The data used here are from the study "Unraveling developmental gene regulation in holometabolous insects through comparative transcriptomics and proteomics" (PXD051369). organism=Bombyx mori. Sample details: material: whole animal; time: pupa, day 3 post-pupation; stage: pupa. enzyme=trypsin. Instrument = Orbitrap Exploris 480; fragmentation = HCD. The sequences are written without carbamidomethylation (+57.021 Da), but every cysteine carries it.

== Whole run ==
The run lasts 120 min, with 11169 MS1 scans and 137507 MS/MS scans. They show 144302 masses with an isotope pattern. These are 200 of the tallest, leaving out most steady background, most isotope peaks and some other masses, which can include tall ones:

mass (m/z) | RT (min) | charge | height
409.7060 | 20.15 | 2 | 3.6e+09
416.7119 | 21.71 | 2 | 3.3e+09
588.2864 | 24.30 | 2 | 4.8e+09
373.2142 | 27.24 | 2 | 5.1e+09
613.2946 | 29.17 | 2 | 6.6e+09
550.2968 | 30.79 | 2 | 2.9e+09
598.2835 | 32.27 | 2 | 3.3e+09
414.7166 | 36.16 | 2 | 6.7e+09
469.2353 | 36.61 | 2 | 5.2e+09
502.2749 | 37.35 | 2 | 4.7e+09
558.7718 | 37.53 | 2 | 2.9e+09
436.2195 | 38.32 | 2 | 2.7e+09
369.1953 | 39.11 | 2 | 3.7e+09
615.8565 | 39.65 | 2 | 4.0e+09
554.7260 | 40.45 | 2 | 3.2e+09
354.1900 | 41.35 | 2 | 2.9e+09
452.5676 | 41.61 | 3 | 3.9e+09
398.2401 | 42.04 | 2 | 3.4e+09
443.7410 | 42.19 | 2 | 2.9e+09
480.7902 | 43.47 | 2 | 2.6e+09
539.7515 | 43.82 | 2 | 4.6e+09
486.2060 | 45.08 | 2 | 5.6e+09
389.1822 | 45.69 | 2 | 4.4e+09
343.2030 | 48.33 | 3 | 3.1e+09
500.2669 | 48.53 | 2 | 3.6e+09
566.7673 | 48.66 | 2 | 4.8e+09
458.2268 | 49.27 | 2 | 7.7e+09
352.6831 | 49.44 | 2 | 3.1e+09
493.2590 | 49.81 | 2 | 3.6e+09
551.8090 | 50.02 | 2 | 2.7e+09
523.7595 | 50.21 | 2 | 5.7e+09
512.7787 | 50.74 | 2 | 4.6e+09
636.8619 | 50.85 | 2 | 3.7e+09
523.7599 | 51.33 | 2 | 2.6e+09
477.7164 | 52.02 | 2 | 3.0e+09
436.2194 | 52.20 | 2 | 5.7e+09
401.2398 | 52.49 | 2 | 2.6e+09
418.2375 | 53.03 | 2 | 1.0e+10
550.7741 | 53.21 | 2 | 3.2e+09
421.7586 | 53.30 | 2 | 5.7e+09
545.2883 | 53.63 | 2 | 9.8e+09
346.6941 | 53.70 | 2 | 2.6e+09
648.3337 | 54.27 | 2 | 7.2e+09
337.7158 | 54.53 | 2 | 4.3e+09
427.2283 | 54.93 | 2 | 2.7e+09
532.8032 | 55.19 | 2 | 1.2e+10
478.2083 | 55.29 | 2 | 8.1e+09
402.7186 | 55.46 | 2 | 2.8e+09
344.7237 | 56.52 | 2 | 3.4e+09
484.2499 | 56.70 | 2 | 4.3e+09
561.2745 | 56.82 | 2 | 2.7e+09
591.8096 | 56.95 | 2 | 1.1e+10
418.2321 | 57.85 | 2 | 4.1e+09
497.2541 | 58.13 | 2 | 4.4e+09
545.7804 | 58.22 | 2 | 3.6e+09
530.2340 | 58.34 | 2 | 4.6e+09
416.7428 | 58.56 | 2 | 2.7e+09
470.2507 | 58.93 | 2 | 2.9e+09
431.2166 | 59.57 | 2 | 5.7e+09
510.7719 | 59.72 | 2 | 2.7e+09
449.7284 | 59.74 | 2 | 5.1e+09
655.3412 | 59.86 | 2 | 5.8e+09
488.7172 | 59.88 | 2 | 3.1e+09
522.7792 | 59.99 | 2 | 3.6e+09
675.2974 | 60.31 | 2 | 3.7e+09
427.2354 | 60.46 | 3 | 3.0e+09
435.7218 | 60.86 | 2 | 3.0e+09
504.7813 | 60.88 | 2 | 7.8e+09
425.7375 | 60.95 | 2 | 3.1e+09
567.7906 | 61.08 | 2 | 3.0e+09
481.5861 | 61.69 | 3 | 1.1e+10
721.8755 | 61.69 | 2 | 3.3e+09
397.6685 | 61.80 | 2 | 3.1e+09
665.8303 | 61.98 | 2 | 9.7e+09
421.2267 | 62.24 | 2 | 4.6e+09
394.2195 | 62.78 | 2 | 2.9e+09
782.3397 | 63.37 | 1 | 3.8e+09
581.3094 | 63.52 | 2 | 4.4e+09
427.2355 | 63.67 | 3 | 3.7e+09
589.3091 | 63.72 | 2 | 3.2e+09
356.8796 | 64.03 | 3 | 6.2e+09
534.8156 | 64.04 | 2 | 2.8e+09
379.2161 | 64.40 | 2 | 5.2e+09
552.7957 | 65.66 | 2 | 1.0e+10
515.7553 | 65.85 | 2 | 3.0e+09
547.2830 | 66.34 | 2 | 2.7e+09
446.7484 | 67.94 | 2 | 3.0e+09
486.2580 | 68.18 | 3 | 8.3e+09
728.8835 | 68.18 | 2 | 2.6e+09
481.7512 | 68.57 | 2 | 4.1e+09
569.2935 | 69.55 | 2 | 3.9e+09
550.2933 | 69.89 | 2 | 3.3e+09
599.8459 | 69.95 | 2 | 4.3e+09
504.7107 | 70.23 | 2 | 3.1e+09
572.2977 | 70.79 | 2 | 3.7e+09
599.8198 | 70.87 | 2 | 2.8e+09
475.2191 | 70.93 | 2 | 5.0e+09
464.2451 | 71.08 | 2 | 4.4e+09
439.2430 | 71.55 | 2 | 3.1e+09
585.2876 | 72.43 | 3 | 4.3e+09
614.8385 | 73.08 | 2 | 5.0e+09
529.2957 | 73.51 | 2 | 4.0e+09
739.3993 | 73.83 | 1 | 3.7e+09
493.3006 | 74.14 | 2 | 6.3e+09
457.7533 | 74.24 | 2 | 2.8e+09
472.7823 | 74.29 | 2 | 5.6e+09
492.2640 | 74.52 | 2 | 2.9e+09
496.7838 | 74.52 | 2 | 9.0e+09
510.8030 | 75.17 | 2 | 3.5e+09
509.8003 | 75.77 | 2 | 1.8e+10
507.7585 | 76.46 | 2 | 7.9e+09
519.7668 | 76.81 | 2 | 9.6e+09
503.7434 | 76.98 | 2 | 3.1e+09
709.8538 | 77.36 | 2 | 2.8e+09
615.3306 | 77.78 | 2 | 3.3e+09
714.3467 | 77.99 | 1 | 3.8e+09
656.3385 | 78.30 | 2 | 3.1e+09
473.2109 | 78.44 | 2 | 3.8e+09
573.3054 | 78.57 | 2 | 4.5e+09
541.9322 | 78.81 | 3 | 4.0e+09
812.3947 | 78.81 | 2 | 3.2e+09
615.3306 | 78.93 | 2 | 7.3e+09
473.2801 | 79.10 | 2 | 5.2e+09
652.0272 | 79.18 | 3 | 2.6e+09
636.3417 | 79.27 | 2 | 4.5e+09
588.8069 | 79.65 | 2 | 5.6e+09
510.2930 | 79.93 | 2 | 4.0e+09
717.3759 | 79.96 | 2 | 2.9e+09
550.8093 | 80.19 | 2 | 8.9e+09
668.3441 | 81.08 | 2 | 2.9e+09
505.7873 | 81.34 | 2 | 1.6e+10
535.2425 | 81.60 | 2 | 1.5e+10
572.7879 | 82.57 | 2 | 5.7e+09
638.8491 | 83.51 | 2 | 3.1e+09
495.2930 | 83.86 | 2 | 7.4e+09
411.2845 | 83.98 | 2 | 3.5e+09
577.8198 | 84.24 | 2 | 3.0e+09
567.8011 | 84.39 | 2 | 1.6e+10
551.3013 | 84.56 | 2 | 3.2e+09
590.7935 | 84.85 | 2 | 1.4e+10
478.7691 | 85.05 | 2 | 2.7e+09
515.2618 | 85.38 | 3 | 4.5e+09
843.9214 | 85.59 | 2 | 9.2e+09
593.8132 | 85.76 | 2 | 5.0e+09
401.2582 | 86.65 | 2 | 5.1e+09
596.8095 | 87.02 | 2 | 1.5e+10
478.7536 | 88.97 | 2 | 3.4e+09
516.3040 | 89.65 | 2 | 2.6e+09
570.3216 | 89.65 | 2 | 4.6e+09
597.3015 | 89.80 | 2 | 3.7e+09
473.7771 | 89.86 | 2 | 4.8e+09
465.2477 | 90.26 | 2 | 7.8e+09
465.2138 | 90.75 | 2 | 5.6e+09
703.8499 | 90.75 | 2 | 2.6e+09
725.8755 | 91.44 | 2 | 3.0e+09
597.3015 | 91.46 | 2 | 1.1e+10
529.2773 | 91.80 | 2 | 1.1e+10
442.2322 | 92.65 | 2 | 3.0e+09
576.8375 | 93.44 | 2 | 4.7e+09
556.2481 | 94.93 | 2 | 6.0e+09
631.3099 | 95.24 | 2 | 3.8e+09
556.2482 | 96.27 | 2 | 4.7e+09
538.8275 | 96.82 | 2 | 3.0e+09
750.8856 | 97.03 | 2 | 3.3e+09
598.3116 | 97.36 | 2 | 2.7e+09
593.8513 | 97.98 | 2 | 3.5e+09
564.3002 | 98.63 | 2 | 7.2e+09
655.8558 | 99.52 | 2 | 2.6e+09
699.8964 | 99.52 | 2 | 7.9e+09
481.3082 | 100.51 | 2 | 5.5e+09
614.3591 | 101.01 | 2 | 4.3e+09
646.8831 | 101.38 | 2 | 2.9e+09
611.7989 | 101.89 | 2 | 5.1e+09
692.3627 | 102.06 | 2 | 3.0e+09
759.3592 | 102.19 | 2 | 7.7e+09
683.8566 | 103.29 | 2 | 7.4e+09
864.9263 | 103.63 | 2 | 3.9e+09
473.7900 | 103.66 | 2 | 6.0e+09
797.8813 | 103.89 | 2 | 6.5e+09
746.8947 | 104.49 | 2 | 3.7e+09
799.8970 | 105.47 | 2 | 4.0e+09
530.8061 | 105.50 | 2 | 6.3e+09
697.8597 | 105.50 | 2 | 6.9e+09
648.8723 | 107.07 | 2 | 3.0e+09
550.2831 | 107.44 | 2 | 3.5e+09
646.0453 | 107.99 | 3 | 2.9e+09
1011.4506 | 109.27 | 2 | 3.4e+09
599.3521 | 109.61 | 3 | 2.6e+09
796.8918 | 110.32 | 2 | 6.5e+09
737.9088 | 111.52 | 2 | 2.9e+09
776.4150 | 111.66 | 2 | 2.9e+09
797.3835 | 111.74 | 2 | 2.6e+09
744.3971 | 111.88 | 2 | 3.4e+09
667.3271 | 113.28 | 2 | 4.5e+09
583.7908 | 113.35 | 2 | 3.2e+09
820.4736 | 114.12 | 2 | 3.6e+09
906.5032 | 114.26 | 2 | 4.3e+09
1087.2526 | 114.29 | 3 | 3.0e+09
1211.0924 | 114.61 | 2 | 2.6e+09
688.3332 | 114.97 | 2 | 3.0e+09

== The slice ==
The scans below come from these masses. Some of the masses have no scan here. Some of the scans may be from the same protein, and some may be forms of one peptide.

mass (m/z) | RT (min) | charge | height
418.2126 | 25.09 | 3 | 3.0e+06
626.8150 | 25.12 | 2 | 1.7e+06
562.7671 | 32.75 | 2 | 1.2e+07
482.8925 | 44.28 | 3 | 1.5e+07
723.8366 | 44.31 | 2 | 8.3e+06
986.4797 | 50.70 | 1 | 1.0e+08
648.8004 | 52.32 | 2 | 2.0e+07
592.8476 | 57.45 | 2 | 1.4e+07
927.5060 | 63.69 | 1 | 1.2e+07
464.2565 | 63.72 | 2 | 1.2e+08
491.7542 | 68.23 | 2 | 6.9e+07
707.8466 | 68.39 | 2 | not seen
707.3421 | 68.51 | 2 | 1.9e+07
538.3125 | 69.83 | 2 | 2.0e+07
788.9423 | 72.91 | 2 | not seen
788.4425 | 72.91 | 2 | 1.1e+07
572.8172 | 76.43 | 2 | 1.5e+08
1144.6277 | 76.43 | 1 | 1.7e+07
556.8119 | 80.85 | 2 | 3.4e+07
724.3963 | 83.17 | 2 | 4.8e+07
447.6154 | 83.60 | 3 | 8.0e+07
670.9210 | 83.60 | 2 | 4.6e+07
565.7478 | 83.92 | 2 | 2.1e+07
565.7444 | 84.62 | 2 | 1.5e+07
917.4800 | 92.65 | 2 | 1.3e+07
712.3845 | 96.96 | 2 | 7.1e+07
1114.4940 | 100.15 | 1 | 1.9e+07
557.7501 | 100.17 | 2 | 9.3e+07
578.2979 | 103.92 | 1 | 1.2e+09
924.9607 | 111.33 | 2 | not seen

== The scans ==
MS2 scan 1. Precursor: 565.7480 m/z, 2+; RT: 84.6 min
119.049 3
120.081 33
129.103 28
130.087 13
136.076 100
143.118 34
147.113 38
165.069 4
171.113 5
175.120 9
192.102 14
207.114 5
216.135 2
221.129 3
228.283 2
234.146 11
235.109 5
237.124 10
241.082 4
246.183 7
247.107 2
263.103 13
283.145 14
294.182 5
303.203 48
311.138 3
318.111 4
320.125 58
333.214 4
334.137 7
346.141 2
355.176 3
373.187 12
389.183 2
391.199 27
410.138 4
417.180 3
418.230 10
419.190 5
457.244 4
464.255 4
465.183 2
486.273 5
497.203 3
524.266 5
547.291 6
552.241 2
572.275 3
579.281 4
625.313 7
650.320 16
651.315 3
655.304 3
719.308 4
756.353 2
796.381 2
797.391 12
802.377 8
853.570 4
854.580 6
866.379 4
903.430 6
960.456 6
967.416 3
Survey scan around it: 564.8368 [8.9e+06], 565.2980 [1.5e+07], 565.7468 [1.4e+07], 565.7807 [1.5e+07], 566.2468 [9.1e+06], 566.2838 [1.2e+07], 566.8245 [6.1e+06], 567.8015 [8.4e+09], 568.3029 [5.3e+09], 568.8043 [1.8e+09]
ID: YTFM(ox)DYFK
Match confidence: almost certain, 99%
Protein: Uncharacterized protein (A0A8R1WMT9)
Peaks accounted for: y1 147.11, y2 294.18, y3 457.24, y4 572.28, y5 719.31, y6 866.38, y7 967.42, y1-18 129.10, y1-17 130.09, y6-64 802.38, y7-64 903.43, b2-18 247.11, a2 237.12, internal-FM(ox)D 410.14, F immonium 120.08, Y immonium 136.08

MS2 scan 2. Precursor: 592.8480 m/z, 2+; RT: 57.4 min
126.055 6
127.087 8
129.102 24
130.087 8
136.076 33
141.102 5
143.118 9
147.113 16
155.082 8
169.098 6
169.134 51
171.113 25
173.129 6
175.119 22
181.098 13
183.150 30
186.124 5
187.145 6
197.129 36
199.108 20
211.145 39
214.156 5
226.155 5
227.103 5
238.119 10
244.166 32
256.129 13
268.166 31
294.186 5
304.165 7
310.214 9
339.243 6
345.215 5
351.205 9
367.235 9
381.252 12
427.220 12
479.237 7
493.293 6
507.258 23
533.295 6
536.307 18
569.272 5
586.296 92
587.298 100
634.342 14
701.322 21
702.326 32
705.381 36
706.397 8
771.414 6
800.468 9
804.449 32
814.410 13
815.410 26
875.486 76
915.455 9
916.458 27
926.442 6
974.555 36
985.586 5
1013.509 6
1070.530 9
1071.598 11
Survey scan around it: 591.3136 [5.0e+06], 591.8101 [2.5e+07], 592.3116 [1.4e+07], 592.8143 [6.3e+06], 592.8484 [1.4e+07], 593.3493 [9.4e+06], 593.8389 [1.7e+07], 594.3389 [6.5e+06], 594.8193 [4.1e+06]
ID: LPVAVATTSTPK
Match confidence: almost certain, 99%
Protein: Uncharacterized protein (A0A8R1WMT9)
Peaks accounted for: y1 147.11, y2 244.17, y3 345.22, y5 533.30, y6 634.34, y7 705.38, y8 804.45, y9 875.49, y10 974.56, y11 1071.60, y11^2 536.31, b2 211.15, b3 310.21, b4 381.25, y1-18 129.10, y1-17 130.09, y2-18 226.16, a2 183.15, internal-PVAV 367.24
Likely interfering peptide: LGPTLDPANER, 2+, precursor 591.81. Ions: b2 171.11, y1 175.12, b3 268.17, y2 304.17, y5 586.30, y6 701.32, y7 814.41, y8 915.46

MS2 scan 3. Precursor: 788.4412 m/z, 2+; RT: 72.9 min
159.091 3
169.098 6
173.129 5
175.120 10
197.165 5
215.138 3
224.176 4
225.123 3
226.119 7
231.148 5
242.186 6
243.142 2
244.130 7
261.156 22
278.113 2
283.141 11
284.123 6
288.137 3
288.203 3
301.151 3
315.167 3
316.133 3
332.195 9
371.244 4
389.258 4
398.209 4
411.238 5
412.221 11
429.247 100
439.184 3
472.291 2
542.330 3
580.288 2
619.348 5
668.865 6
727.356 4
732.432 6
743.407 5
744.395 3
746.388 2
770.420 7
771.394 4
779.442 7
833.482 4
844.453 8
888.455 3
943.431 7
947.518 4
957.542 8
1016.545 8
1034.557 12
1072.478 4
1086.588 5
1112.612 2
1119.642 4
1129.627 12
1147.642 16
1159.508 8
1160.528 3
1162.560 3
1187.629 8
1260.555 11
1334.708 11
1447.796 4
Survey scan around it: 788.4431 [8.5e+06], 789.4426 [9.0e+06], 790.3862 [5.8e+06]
ID: KLFTELTNSIPANK
Match confidence: almost certain, 99%
Protein: Uncharacterized protein (A0A8R1WMT9)
Peaks accounted for: y2 261.16, y3 332.20, y4 429.25, y5 542.33, y7 743.41, y8 844.45, y9 957.54, y10 1086.59, y11 1187.63, y12 1334.71, y13 1447.80, b2 242.19, b3 389.26, b5 619.35, b6 732.43, b7 833.48, b8 947.52, b9 1034.56, b10 1147.64, y2-17 244.13, y3-17 315.17, y4-18 411.24, y4-17 412.22, b2-18 224.18, b3-18 371.24, b4-18 472.29, b9-18 1016.55, b10-18 1129.63, a10 1119.64, precursor-18^2 779.44, internal-PA 169.10, internal-LT 215.14, internal-PAN 283.14

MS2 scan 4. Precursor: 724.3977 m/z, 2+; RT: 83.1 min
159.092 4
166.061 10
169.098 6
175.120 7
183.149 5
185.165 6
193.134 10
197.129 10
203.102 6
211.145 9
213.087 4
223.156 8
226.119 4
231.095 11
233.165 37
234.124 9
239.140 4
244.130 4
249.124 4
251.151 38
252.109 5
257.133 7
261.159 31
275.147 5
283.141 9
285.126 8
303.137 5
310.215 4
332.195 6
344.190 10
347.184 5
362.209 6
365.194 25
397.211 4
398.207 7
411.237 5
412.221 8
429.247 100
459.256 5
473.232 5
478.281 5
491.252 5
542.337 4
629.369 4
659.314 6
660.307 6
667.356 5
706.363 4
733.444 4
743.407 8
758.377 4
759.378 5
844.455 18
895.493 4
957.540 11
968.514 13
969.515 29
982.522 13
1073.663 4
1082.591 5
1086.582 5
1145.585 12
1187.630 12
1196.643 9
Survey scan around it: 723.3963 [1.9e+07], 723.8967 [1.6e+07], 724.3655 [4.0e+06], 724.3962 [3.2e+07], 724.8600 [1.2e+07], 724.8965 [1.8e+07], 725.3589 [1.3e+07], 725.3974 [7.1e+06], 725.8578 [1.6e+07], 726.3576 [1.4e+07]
Compared with scan 3, this peptide measures about 128.09 Da lighter. Shared peaks include scan 3's y3, y4, y7, y8, y9 and y10. Shifted by that mass: scan 3's b5 to 491.25 (b4 here).
ID: LFTELTNSIPANK
Match confidence: almost certain, 99%
Protein: Uncharacterized protein (A0A8R1WMT9)
Peaks accounted for: y3 332.20, y4 429.25, y6 629.37, y7 743.41, y8 844.46, y9 957.54, y10 1086.58, b2 261.16, b3 362.21, b4 491.25, b11 1187.63, y2-17 244.13, y4-18 411.24, y4-17 412.22, a2 233.17, internal-PA 169.10, internal-IP-28 183.15, internal-IP 211.15, internal-FT 249.12, internal-PAN 283.14
Likely interfering peptide: LHNIPIVFDSYK, 2+, precursor 723.39. Ions: b2 251.15, b3 365.19, y3 397.21, b4 478.28, y6 758.38, y8 968.51

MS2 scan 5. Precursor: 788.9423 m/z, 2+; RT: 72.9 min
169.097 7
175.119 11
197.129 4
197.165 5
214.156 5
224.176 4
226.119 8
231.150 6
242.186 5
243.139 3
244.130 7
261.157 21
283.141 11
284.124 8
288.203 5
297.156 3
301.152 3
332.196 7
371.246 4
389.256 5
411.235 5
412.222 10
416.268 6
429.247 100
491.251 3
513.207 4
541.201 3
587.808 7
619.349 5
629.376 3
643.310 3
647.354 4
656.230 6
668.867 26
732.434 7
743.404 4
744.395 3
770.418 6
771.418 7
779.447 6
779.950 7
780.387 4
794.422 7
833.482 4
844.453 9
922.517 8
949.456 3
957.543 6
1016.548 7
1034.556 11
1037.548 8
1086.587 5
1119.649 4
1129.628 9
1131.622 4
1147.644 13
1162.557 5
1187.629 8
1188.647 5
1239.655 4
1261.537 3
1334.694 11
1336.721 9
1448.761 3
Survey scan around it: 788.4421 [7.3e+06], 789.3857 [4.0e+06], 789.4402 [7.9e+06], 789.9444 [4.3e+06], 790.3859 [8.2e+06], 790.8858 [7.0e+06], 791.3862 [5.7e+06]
ID: KLFTELTNSIPANK picked at isotope +1
Match confidence: almost certain, 99%
Protein: Uncharacterized protein (A0A8R1WMT9)
Peaks accounted for: y2 261.16, y3 332.20, y4 429.25, y7 743.40, y8 844.45, y9 957.54, y10 1086.59, y11 1187.63, y12 1334.69, b2 242.19, b3 389.26, b5 619.35, b6 732.43, b7 833.48, b9 1034.56, b10 1147.64, y2-17 244.13, y4-18 411.24, y4-17 412.22, b2-18 224.18, b3-18 371.25, b9-18 1016.55, b10-18 1129.63, a10 1119.65, precursor-18^2 779.45, internal-PA 169.10, internal-PAN 283.14, internal-LFTE 491.25, precursor-18^2 M+1 779.95

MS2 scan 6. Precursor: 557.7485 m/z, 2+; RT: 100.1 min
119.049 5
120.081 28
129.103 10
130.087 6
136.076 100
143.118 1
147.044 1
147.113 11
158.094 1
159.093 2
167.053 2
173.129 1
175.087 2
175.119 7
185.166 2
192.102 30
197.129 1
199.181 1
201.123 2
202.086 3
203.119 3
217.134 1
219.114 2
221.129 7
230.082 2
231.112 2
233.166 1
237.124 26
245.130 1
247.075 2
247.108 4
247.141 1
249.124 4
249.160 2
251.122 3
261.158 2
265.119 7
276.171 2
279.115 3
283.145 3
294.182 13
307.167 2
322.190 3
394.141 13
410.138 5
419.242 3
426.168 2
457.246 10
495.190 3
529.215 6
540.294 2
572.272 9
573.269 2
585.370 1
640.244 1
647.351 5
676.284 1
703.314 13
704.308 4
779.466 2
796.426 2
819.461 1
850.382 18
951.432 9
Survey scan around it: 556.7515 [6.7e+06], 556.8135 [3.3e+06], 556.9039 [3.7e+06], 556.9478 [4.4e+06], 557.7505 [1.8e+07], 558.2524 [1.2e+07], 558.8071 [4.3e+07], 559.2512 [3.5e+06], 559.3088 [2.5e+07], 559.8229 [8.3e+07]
Against scan 1, the neutral mass is about 16.00 Da lighter. The peaks in common include scan 1's y1, y2, y3 and y4. Moved by the same mass: that scan's y5 to 703.31, y6 to 850.38, y7 to 951.43.
ID: YTFMDYFK
Match confidence: almost certain, 99%
Protein: Uncharacterized protein (A0A8R1WMT9)
Peaks accounted for: y1 147.11, y2 294.18, y3 457.25, y4 572.27, y5 703.31, y6 850.38, y7 951.43, b2 265.12, y1-18 129.10, y1-17 130.09, y2-18 276.17, b2-18 247.11, b5-18 640.24, a2 237.12, internal-TF-28 221.13, internal-TF-18 231.11, internal-MD 247.08, internal-TF 249.12, internal-FM-28 251.12, internal-FM 279.12, internal-FMD 394.14, internal-MDY 410.14, internal-DYF 426.17, internal-TFMD 495.19, F immonium 120.08, Y immonium 136.08

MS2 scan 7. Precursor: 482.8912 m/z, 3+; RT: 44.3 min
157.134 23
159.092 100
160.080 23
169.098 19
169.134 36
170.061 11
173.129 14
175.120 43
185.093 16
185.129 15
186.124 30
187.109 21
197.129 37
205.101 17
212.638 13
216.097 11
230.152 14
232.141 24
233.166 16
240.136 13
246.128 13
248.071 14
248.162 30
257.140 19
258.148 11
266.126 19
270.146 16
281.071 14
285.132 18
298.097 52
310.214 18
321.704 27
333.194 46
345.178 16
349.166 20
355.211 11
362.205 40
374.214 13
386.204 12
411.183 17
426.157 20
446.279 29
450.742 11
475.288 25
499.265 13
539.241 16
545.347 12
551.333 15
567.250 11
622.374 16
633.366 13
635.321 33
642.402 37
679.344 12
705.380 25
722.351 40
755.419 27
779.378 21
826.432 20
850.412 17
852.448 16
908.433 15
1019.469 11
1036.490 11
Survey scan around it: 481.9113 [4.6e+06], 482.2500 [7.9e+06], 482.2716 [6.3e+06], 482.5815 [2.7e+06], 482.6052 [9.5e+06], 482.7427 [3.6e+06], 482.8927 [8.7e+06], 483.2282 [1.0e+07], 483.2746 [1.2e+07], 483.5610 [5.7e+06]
ID: LCHQWSCINTK
Match confidence: almost certain, 99%
Protein: Uncharacterized protein (A0A8R1WMT9)
Peaks accounted for: y2 248.16, y3 362.21, y4 475.29, y5 635.32, y6 722.35, y7 908.43, y8 1036.49, b3 411.18, b4 539.24, y2-18 230.15, y3-17 345.18, y8-17 1019.47, a2 246.13, internal-CHQ 426.16, W immonium 159.09

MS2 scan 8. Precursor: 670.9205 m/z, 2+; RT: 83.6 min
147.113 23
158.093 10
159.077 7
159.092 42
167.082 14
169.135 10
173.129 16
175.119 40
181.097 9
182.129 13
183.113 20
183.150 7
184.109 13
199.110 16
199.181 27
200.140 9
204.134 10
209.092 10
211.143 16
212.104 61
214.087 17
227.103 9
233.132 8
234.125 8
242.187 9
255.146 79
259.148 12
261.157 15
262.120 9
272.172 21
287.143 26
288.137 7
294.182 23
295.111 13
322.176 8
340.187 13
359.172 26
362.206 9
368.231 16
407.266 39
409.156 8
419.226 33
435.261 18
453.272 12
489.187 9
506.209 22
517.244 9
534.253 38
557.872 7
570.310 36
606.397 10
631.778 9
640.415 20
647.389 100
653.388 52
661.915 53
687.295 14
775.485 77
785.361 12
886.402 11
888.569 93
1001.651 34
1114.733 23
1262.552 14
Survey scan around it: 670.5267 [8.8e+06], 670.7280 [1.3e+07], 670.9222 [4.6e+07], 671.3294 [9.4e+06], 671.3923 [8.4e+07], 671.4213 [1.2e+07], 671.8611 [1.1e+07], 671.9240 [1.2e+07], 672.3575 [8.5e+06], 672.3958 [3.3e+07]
ID: EPLIIKPVYLR
Match confidence: almost certain, 99%
Protein: Uncharacterized protein (A0A8R1WMT9)
Peaks accounted for: y1 175.12, y5 647.39, y6 775.49, y7 888.57, y8 1001.65, y9 1114.73, y9^2 557.87, y10^2 606.40, b2 227.10, b3 340.19, b4 453.27, y1-17 158.09, b2-18 209.09, b3-18 322.18, b4-18 435.26, a2 199.11, precursor-18^2 661.92

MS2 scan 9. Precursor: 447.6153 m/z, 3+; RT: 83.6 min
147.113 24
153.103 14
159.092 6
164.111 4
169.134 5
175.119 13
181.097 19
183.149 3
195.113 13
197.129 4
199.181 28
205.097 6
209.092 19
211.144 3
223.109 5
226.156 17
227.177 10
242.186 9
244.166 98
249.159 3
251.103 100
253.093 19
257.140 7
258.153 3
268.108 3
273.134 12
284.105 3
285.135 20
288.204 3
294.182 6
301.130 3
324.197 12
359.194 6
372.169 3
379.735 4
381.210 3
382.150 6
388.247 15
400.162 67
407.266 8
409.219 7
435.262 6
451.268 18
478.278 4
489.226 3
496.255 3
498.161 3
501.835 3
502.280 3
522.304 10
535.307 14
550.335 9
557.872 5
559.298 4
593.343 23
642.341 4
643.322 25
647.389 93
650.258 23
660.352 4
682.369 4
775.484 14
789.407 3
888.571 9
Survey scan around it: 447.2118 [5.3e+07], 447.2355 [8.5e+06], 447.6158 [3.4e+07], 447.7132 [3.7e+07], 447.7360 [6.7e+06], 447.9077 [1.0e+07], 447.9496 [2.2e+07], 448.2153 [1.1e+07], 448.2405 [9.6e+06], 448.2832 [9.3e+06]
The same neutral mass as scan 8, at another charge and at about the same time. Shared peaks include that scan's y1, y5, y6, y7 and y9^2.
ID: EPLIIKPVYLR
Match confidence: almost certain, 99%
Protein: Uncharacterized protein (A0A8R1WMT9)
Peaks accounted for: y1 175.12, y2 288.20, y3 451.27, y4 550.34, y5 647.39, y5^2 324.20, y6 775.48, y6^2 388.25, y7 888.57, y9^2 557.87, y6-17^2 379.74, b2-18 209.09, b4-18 435.26
Likely interfering peptide: NWALFSR, 2+, precursor 447.23. Ions: b2 301.13, b3 372.17, y3 409.22, y4 522.30, y5 593.34

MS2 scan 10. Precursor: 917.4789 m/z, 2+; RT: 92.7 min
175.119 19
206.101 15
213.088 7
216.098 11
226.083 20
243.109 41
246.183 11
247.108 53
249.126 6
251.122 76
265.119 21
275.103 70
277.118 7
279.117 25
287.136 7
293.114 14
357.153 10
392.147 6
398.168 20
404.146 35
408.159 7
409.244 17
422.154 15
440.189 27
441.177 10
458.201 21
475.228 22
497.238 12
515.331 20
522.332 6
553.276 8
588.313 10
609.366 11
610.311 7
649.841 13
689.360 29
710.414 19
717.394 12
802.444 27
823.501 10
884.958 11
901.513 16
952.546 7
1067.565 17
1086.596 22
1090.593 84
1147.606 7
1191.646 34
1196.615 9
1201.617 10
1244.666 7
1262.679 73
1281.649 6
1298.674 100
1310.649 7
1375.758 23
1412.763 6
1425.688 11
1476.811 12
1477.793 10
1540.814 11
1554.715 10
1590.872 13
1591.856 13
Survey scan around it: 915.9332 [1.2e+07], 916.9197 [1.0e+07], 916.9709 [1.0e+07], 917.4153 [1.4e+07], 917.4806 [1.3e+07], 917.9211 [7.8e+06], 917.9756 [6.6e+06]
ID: NQNTIATPYISDNILR picked at isotope +1
Match confidence: almost certain, 99%
Protein: Uncharacterized protein (A0A8R1WMT9)
Peaks accounted for: y1 175.12, y4 515.33, y6 717.39, y9 1090.59, y10 1191.65, y11 1262.68, y12 1375.76, y13 1476.81, b2 243.11, b3 357.15, b4 458.20, y11-18 1244.67, b2-17 226.08, b4-18 440.19, b4-17 441.18, b5-18 553.28

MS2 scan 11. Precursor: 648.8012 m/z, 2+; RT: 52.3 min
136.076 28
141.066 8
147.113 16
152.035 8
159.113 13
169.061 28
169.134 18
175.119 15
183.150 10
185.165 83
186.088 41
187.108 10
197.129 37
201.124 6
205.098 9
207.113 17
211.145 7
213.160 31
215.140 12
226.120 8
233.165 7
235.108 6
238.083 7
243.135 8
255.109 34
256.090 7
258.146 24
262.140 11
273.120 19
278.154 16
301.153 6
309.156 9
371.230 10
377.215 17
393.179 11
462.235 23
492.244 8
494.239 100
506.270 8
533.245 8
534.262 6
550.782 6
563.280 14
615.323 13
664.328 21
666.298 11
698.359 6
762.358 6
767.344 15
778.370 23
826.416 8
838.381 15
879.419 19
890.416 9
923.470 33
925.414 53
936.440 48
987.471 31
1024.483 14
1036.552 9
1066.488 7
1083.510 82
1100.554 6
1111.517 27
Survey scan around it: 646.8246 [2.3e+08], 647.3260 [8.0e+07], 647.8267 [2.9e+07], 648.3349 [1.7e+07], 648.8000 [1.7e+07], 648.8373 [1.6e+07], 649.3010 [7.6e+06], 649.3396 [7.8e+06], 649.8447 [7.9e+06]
ID: GQSVSATCLMDK
Match confidence: almost certain, 99%
Protein: Uncharacterized protein (A0A8R1WMT9)
Peaks accounted for: y1 147.11, y2 262.14, y3 393.18, y4 506.27, y5 666.30, y6 767.34, y7 838.38, y8 925.41, y9 1024.48, y10 1111.52, b2 186.09, b3 273.12, b2-17 169.06, b3-18 255.11, internal-VSA 258.15

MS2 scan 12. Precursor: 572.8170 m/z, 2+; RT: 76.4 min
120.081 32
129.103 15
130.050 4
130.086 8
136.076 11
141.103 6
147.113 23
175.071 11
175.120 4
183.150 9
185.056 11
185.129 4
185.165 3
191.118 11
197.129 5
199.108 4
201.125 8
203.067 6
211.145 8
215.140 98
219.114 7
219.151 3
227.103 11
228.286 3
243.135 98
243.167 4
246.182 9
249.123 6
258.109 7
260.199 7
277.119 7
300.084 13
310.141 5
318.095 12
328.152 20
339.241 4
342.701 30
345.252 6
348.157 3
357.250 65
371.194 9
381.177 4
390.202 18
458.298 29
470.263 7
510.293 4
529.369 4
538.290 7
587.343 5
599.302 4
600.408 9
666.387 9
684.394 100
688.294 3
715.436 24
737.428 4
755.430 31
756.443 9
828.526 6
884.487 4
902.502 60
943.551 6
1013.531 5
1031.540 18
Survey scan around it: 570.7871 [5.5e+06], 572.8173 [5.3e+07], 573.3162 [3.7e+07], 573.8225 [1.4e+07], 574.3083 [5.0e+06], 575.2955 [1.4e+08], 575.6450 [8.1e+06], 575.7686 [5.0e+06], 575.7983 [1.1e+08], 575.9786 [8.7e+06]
ID: IEFAPETPIK
Match confidence: almost certain, 99%
Protein: Uncharacterized protein (A0A8R1WMT9)
Peaks accounted for: y1 147.11, y2 260.20, y3 357.25, y4 458.30, y5 587.34, y6 684.39, y6^2 342.70, y7 755.43, y8 902.50, y9 1031.54, b2 243.14, b3 390.20, y1-18 129.10, y1-17 130.09, y3-18 339.24, y6-18 666.39, y7-18 737.43, y8-18 884.49, y9-18 1013.53, a2 215.14, internal-PI-28 183.15, internal-FA-28 191.12, internal-TP 199.11, internal-PI 211.15, internal-FA 219.11, internal-PE 227.10, internal-EF-28 249.12, internal-EF 277.12, internal-PET-18 310.14, internal-PET 328.15, internal-EFA 348.16, internal-PETPI 538.29, F immonium 120.08
Likely interfering peptide: DSDIDAALVVK, 2+, precursor 573.30. Ions: b2 203.07, y2 246.18, b3 318.10, y3 345.25, y5 529.37, y6 600.41, y7 715.44, y8 828.53, y9 943.55

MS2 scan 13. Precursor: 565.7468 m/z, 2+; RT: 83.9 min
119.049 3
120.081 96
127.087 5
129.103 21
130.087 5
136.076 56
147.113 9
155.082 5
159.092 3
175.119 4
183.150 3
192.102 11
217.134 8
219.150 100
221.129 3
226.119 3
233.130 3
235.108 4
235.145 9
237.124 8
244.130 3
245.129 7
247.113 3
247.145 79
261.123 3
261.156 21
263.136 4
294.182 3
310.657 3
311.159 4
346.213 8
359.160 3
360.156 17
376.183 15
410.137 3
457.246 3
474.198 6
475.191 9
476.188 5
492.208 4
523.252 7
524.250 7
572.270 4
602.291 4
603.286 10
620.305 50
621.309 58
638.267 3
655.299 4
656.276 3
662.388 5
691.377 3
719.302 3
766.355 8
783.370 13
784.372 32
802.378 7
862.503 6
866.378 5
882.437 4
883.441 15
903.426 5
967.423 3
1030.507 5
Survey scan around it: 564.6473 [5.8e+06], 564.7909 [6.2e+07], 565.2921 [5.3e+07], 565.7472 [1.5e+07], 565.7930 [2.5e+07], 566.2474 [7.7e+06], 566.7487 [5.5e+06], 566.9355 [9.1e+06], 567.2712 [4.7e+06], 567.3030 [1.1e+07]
The same precursor as scan 1. Recurring here: that scan's y1, y2, y3, y4, y5, y6 and y7.
ID: YTFM(ox)DYFK
Match confidence: almost certain, 99%
Protein: Uncharacterized protein (A0A8R1WMT9)
Peaks accounted for: y1 147.11, y2 294.18, y3 457.25, y4 572.27, y5 719.30, y5^2 360.16, y6 866.38, y7 967.42, y1-18 129.10, y1-17 130.09, y6-64 802.38, y7-64 903.43, a2 237.12, internal-FM(ox)D 410.14, F immonium 120.08, Y immonium 136.08

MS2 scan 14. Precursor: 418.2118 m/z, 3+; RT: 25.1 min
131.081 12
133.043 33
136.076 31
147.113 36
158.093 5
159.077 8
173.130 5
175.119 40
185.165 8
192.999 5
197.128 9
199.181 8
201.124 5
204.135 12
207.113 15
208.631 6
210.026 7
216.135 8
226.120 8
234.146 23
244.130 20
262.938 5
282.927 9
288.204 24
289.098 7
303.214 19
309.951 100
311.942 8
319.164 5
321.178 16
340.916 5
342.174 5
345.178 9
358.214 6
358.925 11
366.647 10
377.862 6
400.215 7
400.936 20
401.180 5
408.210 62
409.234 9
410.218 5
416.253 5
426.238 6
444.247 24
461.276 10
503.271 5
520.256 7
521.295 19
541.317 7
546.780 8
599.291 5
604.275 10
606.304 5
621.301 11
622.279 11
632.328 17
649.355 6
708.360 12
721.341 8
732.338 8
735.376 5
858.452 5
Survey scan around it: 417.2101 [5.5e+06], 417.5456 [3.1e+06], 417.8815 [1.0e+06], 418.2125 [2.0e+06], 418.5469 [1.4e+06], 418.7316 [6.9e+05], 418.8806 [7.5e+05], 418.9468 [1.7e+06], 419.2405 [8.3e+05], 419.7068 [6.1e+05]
ID: KDTVCQISSSK
Match confidence: almost certain, 99%
Protein: Uncharacterized protein (A0A8R1WMT9)
Peaks accounted for: y1 147.11, y2 234.15, y3 321.18, y4 408.21, y5 521.30, y6 649.36, b2 244.13, b3 345.18, b4 444.25, b5 604.28, b6 732.34, y6-17 632.33, b2-18 226.12, b4-18 426.24, a2 216.14, a4 416.25, C(cam) immonium 133.04

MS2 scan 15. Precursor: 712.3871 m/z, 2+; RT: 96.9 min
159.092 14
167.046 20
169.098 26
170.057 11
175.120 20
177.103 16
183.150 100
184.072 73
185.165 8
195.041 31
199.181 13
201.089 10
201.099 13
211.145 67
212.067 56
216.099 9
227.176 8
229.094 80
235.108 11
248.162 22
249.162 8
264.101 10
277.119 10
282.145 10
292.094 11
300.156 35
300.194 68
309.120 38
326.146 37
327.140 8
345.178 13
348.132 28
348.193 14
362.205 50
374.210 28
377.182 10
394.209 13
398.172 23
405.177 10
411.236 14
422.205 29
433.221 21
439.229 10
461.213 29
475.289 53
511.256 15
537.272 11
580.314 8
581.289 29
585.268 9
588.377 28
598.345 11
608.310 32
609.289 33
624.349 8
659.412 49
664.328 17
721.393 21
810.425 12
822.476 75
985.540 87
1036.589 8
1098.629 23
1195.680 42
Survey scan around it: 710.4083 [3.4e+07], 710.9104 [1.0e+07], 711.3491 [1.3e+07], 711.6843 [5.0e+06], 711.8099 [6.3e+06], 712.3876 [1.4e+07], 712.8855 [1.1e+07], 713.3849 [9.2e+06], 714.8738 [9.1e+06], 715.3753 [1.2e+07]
ID: NNPLYYAILNTK
Match confidence: almost certain, 99%
Protein: Uncharacterized protein (A0A8R1WMT9)
Peaks accounted for: y2 248.16, y3 362.21, y4 475.29, y5 588.38, y6 659.41, y7 822.48, y8 985.54, y9 1098.63, y10 1195.68, y10^2 598.35, b2 229.09, b3 326.15, b4 439.23, y3-17 345.18, b2-17 212.07, b3-17 309.12, b4-17 422.21, b5-17 585.27, a2 201.10, a4 411.24, internal-PL-28 183.15, internal-IL-28 199.18, internal-PL 211.15, internal-NT 216.10, internal-IL 227.18, internal-YA 235.11, internal-YAI 348.19, internal-PLY 374.21, internal-YYA 398.17, internal-LYYA 511.26, internal-PLYY 537.27, internal-PLYYA 608.31, internal-PLYYAI 721.39

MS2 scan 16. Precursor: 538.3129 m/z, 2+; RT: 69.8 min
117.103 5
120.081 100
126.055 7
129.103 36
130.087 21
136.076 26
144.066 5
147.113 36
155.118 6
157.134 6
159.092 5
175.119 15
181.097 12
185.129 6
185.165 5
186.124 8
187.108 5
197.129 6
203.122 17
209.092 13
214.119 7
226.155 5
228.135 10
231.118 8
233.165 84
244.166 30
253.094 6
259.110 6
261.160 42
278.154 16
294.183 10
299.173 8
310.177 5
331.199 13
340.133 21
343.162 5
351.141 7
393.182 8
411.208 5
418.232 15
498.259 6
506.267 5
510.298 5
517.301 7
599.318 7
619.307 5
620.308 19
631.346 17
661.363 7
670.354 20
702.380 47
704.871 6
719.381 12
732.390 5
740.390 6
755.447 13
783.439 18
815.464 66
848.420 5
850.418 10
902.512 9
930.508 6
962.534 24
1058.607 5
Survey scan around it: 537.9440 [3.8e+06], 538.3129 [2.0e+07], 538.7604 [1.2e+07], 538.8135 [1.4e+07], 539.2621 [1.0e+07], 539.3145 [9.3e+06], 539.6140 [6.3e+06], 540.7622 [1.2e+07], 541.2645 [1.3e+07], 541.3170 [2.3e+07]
ID: IFLANVSSPK
Match confidence: almost certain, 99%
Protein: Uncharacterized protein (A0A8R1WMT9)
Peaks accounted for: y1 147.11, y2 244.17, y3 331.20, y4 418.23, y5 517.30, y6 631.35, y7 702.38, y8 815.46, y9 962.53, b2 261.16, y1-18 129.10, y1-17 130.09, y2-18 226.16, a2 233.17, internal-LA-28 157.13, internal-LA 185.13, internal-NV-28 186.12, internal-VS 187.11, internal-NV 214.12, internal-LAN 299.17, F immonium 120.08
Likely interfering peptide: EPMVNLDMK, 2+, precursor 538.76. Ions: y2 278.15, y3 393.18, y4 506.27, y5 620.31, y6 719.38, y7 850.42

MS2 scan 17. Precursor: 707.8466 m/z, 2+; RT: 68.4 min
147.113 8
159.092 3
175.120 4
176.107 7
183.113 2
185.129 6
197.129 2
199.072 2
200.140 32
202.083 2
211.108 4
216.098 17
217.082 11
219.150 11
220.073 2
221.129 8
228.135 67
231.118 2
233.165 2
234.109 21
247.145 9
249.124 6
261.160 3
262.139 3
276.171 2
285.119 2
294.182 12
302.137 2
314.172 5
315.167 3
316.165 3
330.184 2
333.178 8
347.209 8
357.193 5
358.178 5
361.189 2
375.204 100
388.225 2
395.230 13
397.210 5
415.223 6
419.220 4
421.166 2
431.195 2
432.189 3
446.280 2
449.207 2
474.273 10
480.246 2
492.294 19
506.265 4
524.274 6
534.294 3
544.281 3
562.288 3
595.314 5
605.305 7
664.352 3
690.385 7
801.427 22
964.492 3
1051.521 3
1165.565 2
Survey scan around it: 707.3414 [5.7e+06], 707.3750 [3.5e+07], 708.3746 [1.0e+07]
ID: FTNSYPVWNSAK picked at isotope +1
Match confidence: highly likely, 90%
Protein: Uncharacterized protein (A0A8R1WMT9)
Peaks accounted for: y1 147.11, y5 605.31, y7 801.43, y8 964.49, y9 1051.52, y10 1165.57, b2 249.12, y2-18 200.14, b4-18 432.19, a2 221.13, W immonium 159.09

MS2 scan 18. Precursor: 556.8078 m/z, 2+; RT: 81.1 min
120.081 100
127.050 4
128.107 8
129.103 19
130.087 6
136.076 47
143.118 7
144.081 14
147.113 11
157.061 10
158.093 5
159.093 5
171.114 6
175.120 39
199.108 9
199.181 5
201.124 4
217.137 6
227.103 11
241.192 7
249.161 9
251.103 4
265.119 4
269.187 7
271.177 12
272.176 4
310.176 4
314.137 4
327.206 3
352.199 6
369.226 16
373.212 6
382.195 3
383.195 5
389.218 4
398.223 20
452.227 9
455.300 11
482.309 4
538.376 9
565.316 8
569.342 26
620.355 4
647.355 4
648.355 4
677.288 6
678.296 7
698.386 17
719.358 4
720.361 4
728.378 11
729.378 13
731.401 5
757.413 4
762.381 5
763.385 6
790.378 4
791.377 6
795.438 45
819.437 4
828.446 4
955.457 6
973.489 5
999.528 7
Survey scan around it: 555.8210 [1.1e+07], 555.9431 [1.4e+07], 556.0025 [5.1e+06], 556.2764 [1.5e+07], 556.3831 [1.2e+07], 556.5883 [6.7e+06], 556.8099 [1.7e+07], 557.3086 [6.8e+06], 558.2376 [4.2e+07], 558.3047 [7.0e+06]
ID: LGFPESLPPR
Match confidence: almost certain, 99%
Protein: Uncharacterized protein (A0A8R1WMT9)
Peaks accounted for: y1 175.12, y2 272.18, y3 369.23, y4 482.31, y5 569.34, y6 698.39, y7 795.44, y7^2 398.22, y9 999.53, b2 171.11, y1-17 158.09, y3-17 352.20, y7-18^2 389.22, a2 143.12, internal-PE-28 199.11, internal-SL 201.12, internal-PE 227.10, internal-PES 314.14, F immonium 120.08

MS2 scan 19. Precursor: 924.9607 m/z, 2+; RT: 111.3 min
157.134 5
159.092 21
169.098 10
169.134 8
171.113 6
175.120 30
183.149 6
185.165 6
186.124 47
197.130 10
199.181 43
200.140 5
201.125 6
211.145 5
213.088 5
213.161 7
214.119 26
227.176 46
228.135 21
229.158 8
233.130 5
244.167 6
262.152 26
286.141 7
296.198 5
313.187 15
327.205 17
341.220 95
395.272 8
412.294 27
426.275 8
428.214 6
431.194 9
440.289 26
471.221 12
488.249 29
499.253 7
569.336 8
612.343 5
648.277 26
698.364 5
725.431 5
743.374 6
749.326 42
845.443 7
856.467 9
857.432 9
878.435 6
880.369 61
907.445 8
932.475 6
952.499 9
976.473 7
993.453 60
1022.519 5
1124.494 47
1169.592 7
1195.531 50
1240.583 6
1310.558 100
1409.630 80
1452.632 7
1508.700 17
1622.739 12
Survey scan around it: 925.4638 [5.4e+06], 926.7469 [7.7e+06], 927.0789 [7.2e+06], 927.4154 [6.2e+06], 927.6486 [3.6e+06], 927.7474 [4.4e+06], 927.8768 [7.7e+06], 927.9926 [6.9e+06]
ID: LLNVVDAMLMTCPESR
Match confidence: highly likely, 90%
Protein: Uncharacterized protein (A0A8R1WMT9)
Peaks accounted for: y1 175.12, y2 262.15, y4 488.25, y5 648.28, y6 749.33, y7 880.37, y8 993.45, y9 1124.49, y10 1195.53, y11 1310.56, y12 1409.63, y13 1508.70, y14 1622.74, b2 227.18, b3 341.22, b4 440.29, b8 856.47, y4-17 471.22, a2 199.18, a4 412.29, internal-NV-28 186.12, internal-LN-28 200.14, internal-NV 214.12, internal-LN 228.14, internal-VDA 286.14, internal-NVV 313.19, internal-LNV 327.21, internal-LNVV 426.28, internal-NVVD 428.21, internal-DAML 431.19

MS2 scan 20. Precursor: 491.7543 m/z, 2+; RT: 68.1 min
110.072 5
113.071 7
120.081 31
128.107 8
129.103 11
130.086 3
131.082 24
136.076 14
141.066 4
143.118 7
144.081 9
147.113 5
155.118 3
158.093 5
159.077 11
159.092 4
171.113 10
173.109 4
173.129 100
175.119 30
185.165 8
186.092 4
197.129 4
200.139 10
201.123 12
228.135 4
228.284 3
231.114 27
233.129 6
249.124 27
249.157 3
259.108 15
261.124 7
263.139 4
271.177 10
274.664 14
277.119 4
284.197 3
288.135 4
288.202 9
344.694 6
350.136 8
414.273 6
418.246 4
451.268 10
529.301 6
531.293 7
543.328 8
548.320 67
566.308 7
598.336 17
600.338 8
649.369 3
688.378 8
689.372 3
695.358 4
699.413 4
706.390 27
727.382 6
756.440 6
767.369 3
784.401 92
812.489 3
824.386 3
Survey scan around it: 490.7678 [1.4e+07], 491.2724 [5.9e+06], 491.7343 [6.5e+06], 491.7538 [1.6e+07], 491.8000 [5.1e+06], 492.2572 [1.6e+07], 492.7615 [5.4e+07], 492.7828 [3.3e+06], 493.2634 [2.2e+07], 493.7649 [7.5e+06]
ID: EFGTPYLR
Match confidence: almost certain, 99%
Protein: Uncharacterized protein (A0A8R1WMT9)
Peaks accounted for: y1 175.12, y2 288.20, y3 451.27, y4 548.32, y4^2 274.66, y5 649.37, y6 706.39, b2 277.12, y1-17 158.09, y2-17 271.18, y4-17 531.29, y6-18 688.38, y6-18^2 344.69, b2-18 259.11, a2 249.12, F immonium 120.08, Y immonium 136.08

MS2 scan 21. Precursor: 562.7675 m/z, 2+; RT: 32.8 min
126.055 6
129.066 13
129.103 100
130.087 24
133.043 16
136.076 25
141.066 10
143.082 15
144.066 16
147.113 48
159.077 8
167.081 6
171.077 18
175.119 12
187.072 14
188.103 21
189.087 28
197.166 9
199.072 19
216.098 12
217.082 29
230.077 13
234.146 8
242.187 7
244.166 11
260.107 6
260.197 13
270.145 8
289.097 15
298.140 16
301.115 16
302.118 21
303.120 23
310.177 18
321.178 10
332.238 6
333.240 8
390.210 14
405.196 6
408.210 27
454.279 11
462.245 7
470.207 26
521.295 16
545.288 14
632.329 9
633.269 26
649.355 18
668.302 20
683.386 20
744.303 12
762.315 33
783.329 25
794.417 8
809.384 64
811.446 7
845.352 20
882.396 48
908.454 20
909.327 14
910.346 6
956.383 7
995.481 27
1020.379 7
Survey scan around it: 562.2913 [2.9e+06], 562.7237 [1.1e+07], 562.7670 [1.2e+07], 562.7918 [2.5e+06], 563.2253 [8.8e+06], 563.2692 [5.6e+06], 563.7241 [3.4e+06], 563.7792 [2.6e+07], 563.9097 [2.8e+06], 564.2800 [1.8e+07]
Compared with scan 14, this peptide measures about 128.09 Da lighter. Shared peaks include scan 14's y1, y2, y3, y4, y5 and y6. Shifted by that mass: that scan's b3 to 217.08 (b2 here).
ID: DTVCQISSSK
Match confidence: almost certain, 99%
Protein: Uncharacterized protein (A0A8R1WMT9)
Peaks accounted for: y1 147.11, y2 234.15, y3 321.18, y4 408.21, y5 521.30, y6 649.36, y7 809.38, y7^2 405.20, y8 908.45, b2 217.08, y1-18 129.10, y1-17 130.09, y6-17 632.33, b2-18 199.07, b3-18 298.14, a2 189.09, C(cam) immonium 133.04
Likely interfering peptide: KLVDYDSQR, 2+, precursor 562.29. Ions: y1 175.12, b2 242.19, y3 390.21, y5 668.30, y6 783.33, y7 882.40, y8 995.48

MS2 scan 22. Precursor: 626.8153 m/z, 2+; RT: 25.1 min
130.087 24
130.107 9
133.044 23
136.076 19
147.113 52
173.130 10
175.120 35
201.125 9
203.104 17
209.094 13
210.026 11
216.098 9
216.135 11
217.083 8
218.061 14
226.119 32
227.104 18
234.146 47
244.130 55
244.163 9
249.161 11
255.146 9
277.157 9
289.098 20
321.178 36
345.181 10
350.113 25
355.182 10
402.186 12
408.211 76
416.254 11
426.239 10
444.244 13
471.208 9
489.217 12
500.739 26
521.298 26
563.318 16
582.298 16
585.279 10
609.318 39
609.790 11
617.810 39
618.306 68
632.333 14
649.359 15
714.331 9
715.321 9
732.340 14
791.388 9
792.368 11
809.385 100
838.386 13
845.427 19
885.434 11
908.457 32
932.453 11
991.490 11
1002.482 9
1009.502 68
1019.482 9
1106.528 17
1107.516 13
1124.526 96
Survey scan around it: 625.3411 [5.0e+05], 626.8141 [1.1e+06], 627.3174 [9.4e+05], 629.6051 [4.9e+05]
The same neutral mass as scan 14, in a different charge state and at about the same time. Recurring here: that scan's b4, b6, y1, y2, y3, y4, y5 and y6.
ID: KDTVCQISSSK
Match confidence: almost certain, 99%
Protein: Uncharacterized protein (A0A8R1WMT9)
Peaks accounted for: y1 147.11, y2 234.15, y3 321.18, y4 408.21, y5 521.30, y6 649.36, y7 809.39, y8 908.46, y9 1009.50, y10 1124.53, b2 244.13, b3 345.18, b4 444.24, b6 732.34, b7 845.43, b8 932.45, b9 1019.48, b10 1106.53, y1-17 130.09, y6-17 632.33, y7-17 792.37, y9-18 991.49, y10-17 1107.52, b2-18 226.12, b2-17 227.10, b4-18 426.24, b6-18 714.33, b6-17 715.32, a2 216.14, a4 416.25, precursor-18^2 617.81, precursor-17^2 618.31, internal-TV-28 173.13, internal-TV 201.13, internal-DT 217.08, internal-CQ 289.10, internal-CQI 402.19, internal-TVCQ 489.22, C(cam) immonium 133.04

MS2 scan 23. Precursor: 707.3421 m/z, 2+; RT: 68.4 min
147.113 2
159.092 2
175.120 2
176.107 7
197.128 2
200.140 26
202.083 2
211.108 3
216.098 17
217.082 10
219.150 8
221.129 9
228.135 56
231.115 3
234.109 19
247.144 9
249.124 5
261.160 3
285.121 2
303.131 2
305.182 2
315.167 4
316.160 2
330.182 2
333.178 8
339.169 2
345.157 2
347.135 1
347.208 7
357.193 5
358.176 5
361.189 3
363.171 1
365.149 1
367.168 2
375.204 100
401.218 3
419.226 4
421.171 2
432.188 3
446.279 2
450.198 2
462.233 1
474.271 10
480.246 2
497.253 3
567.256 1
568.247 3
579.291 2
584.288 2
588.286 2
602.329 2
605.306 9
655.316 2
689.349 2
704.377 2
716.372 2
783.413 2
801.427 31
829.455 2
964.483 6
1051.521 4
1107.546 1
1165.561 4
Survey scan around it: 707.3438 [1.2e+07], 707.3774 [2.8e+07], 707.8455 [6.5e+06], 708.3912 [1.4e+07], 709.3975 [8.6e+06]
ID: FTNSYPVWNSAK
Match confidence: almost certain, 99%
Protein: Uncharacterized protein (A0A8R1WMT9)
Peaks accounted for: y1 147.11, y3 305.18, y4 419.23, y5 605.31, y6 704.38, y7 801.43, y7^2 401.22, y8 964.48, y9 1051.52, y10 1165.56, b2 249.12, b3 363.17, b4 450.20, y2-18 200.14, y5-17 588.29, y7-18 783.41, b2-18 231.12, b3-18 345.16, b4-18 432.19, a2 221.13, internal-TNS-18 285.12, internal-TNS 303.13, internal-NSY-18 347.14, internal-NSY 365.15, internal-PVWN 497.25, internal-PVWNS 584.29, W immonium 159.09

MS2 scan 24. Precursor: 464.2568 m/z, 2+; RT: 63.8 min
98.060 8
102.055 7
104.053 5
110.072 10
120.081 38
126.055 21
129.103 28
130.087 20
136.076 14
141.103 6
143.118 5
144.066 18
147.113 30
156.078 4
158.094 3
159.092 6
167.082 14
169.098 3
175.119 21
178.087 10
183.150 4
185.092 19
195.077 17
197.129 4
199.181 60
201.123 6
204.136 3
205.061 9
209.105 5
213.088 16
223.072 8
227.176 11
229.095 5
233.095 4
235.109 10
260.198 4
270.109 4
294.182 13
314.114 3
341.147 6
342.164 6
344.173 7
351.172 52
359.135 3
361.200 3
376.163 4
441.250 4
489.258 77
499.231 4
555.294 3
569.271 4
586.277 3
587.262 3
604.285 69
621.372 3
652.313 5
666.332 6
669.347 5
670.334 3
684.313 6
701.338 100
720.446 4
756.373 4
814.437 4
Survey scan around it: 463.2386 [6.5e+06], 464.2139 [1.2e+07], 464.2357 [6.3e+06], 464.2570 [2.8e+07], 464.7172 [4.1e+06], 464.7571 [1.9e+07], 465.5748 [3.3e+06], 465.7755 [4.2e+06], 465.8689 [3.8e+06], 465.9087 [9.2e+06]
ID: ILPDGAWR
Match confidence: highly likely, 85%
Next best: something else [less likely, 15%]
Protein: Uncharacterized protein (A0A8R1WMT9)
Peaks accounted for: y1 175.12, y2 361.20, y4 489.26, y5 604.29, y6 701.34, y6^2 351.17, b2 227.18, y1-17 158.09, y2-17 344.17, y5-18 586.28, y5-17 587.26, y6-17 684.31, y6-18^2 342.16, a2 199.18, internal-PD-28 185.09, internal-PD 213.09, internal-PDG 270.11, internal-PDGA 341.15, W immonium 159.09

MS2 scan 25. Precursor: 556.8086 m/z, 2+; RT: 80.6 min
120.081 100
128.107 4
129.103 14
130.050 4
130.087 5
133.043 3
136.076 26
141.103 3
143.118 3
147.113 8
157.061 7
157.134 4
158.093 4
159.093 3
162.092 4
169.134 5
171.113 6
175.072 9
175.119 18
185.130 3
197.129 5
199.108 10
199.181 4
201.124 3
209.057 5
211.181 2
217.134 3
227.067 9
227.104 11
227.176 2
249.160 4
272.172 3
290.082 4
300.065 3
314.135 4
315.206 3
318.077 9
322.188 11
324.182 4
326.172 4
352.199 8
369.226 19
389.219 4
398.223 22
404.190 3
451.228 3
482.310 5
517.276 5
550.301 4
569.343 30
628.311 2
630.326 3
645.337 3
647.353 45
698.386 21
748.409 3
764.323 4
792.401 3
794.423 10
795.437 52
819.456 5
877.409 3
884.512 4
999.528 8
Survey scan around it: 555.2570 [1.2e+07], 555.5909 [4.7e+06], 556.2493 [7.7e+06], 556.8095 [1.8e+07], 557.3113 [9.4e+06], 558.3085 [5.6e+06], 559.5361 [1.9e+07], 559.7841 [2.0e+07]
Same precursor as scan 18. Shared peaks include that scan's y2, y3, y4, y5, y6, y7, y7^2 and y9.
ID: LGFPESLPPR
Match confidence: almost certain, 99%
Protein: Uncharacterized protein (A0A8R1WMT9)
Peaks accounted for: y1 175.12, y2 272.17, y3 369.23, y4 482.31, y5 569.34, y6 698.39, y7 795.44, y7^2 398.22, y9 999.53, b2 171.11, y1-17 158.09, y3-17 352.20, y7-18^2 389.22, a2 143.12, internal-PE-28 199.11, internal-SL 201.12, internal-PE 227.10, internal-PES 314.14, F immonium 120.08

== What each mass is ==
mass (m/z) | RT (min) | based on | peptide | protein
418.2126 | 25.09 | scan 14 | KDTVCQISSSK | Uncharacterized protein (A0A8R1WMT9)
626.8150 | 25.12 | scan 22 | KDTVCQISSSK | Uncharacterized protein (A0A8R1WMT9)
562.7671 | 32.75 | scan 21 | DTVCQISSSK | Uncharacterized protein (A0A8R1WMT9)
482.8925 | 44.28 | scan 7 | LCHQWSCINTK | Uncharacterized protein (A0A8R1WMT9)
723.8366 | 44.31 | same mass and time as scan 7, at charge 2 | LCHQWSCINTK | Uncharacterized protein (A0A8R1WMT9)
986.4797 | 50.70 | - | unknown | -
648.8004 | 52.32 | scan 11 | GQSVSATCLMDK | Uncharacterized protein (A0A8R1WMT9)
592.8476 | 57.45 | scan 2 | LPVAVATTSTPK | Uncharacterized protein (A0A8R1WMT9)
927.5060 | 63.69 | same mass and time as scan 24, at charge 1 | ILPDGAWR | Uncharacterized protein (A0A8R1WMT9)
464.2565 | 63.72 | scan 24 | ILPDGAWR | Uncharacterized protein (A0A8R1WMT9)
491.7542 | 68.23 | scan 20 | EFGTPYLR | Uncharacterized protein (A0A8R1WMT9)
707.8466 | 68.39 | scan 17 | FTNSYPVWNSAK picked at isotope +1 | Uncharacterized protein (A0A8R1WMT9)
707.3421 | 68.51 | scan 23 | FTNSYPVWNSAK | Uncharacterized protein (A0A8R1WMT9)
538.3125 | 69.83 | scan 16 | IFLANVSSPK | Uncharacterized protein (A0A8R1WMT9)
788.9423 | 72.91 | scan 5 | KLFTELTNSIPANK picked at isotope +1 | Uncharacterized protein (A0A8R1WMT9)
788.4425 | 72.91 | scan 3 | KLFTELTNSIPANK | Uncharacterized protein (A0A8R1WMT9)
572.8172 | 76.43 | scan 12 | IEFAPETPIK | Uncharacterized protein (A0A8R1WMT9)
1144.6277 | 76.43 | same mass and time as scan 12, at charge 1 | IEFAPETPIK | Uncharacterized protein (A0A8R1WMT9)
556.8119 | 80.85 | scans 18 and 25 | LGFPESLPPR | Uncharacterized protein (A0A8R1WMT9)
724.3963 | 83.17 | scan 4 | LFTELTNSIPANK | Uncharacterized protein (A0A8R1WMT9)
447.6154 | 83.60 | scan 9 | EPLIIKPVYLR | Uncharacterized protein (A0A8R1WMT9)
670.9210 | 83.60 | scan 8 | EPLIIKPVYLR | Uncharacterized protein (A0A8R1WMT9)
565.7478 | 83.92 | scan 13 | YTFM(ox)DYFK | Uncharacterized protein (A0A8R1WMT9)
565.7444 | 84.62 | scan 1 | YTFM(ox)DYFK | Uncharacterized protein (A0A8R1WMT9)
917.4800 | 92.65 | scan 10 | NQNTIATPYISDNILR picked at isotope +1 | Uncharacterized protein (A0A8R1WMT9)
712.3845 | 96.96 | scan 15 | NNPLYYAILNTK | Uncharacterized protein (A0A8R1WMT9)
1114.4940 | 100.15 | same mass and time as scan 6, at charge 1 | YTFMDYFK | Uncharacterized protein (A0A8R1WMT9)
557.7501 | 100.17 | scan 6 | YTFMDYFK | Uncharacterized protein (A0A8R1WMT9)
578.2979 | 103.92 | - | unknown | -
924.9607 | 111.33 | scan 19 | LLNVVDAMLMTCPESR | Uncharacterized protein (A0A8R1WMT9)

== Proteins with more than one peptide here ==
- Scans 1, 2, 3, 4, 5, 6, 7, 8, 9, 10, 11, 12, 13, 14, 15, 16, 17, 18, 19, 20, 21, 22, 23, 24 and 25: 18 peptides of Uncharacterized protein (A0A8R1WMT9). These scans cover residues 18-25, 29-49, 59-66, 198-209, 327-338, 389-399, 432-441, 456-467, 474-481, 523-538, 547-560, 574-583, 598-609, 626-636 and 639-654 of its 702 residues.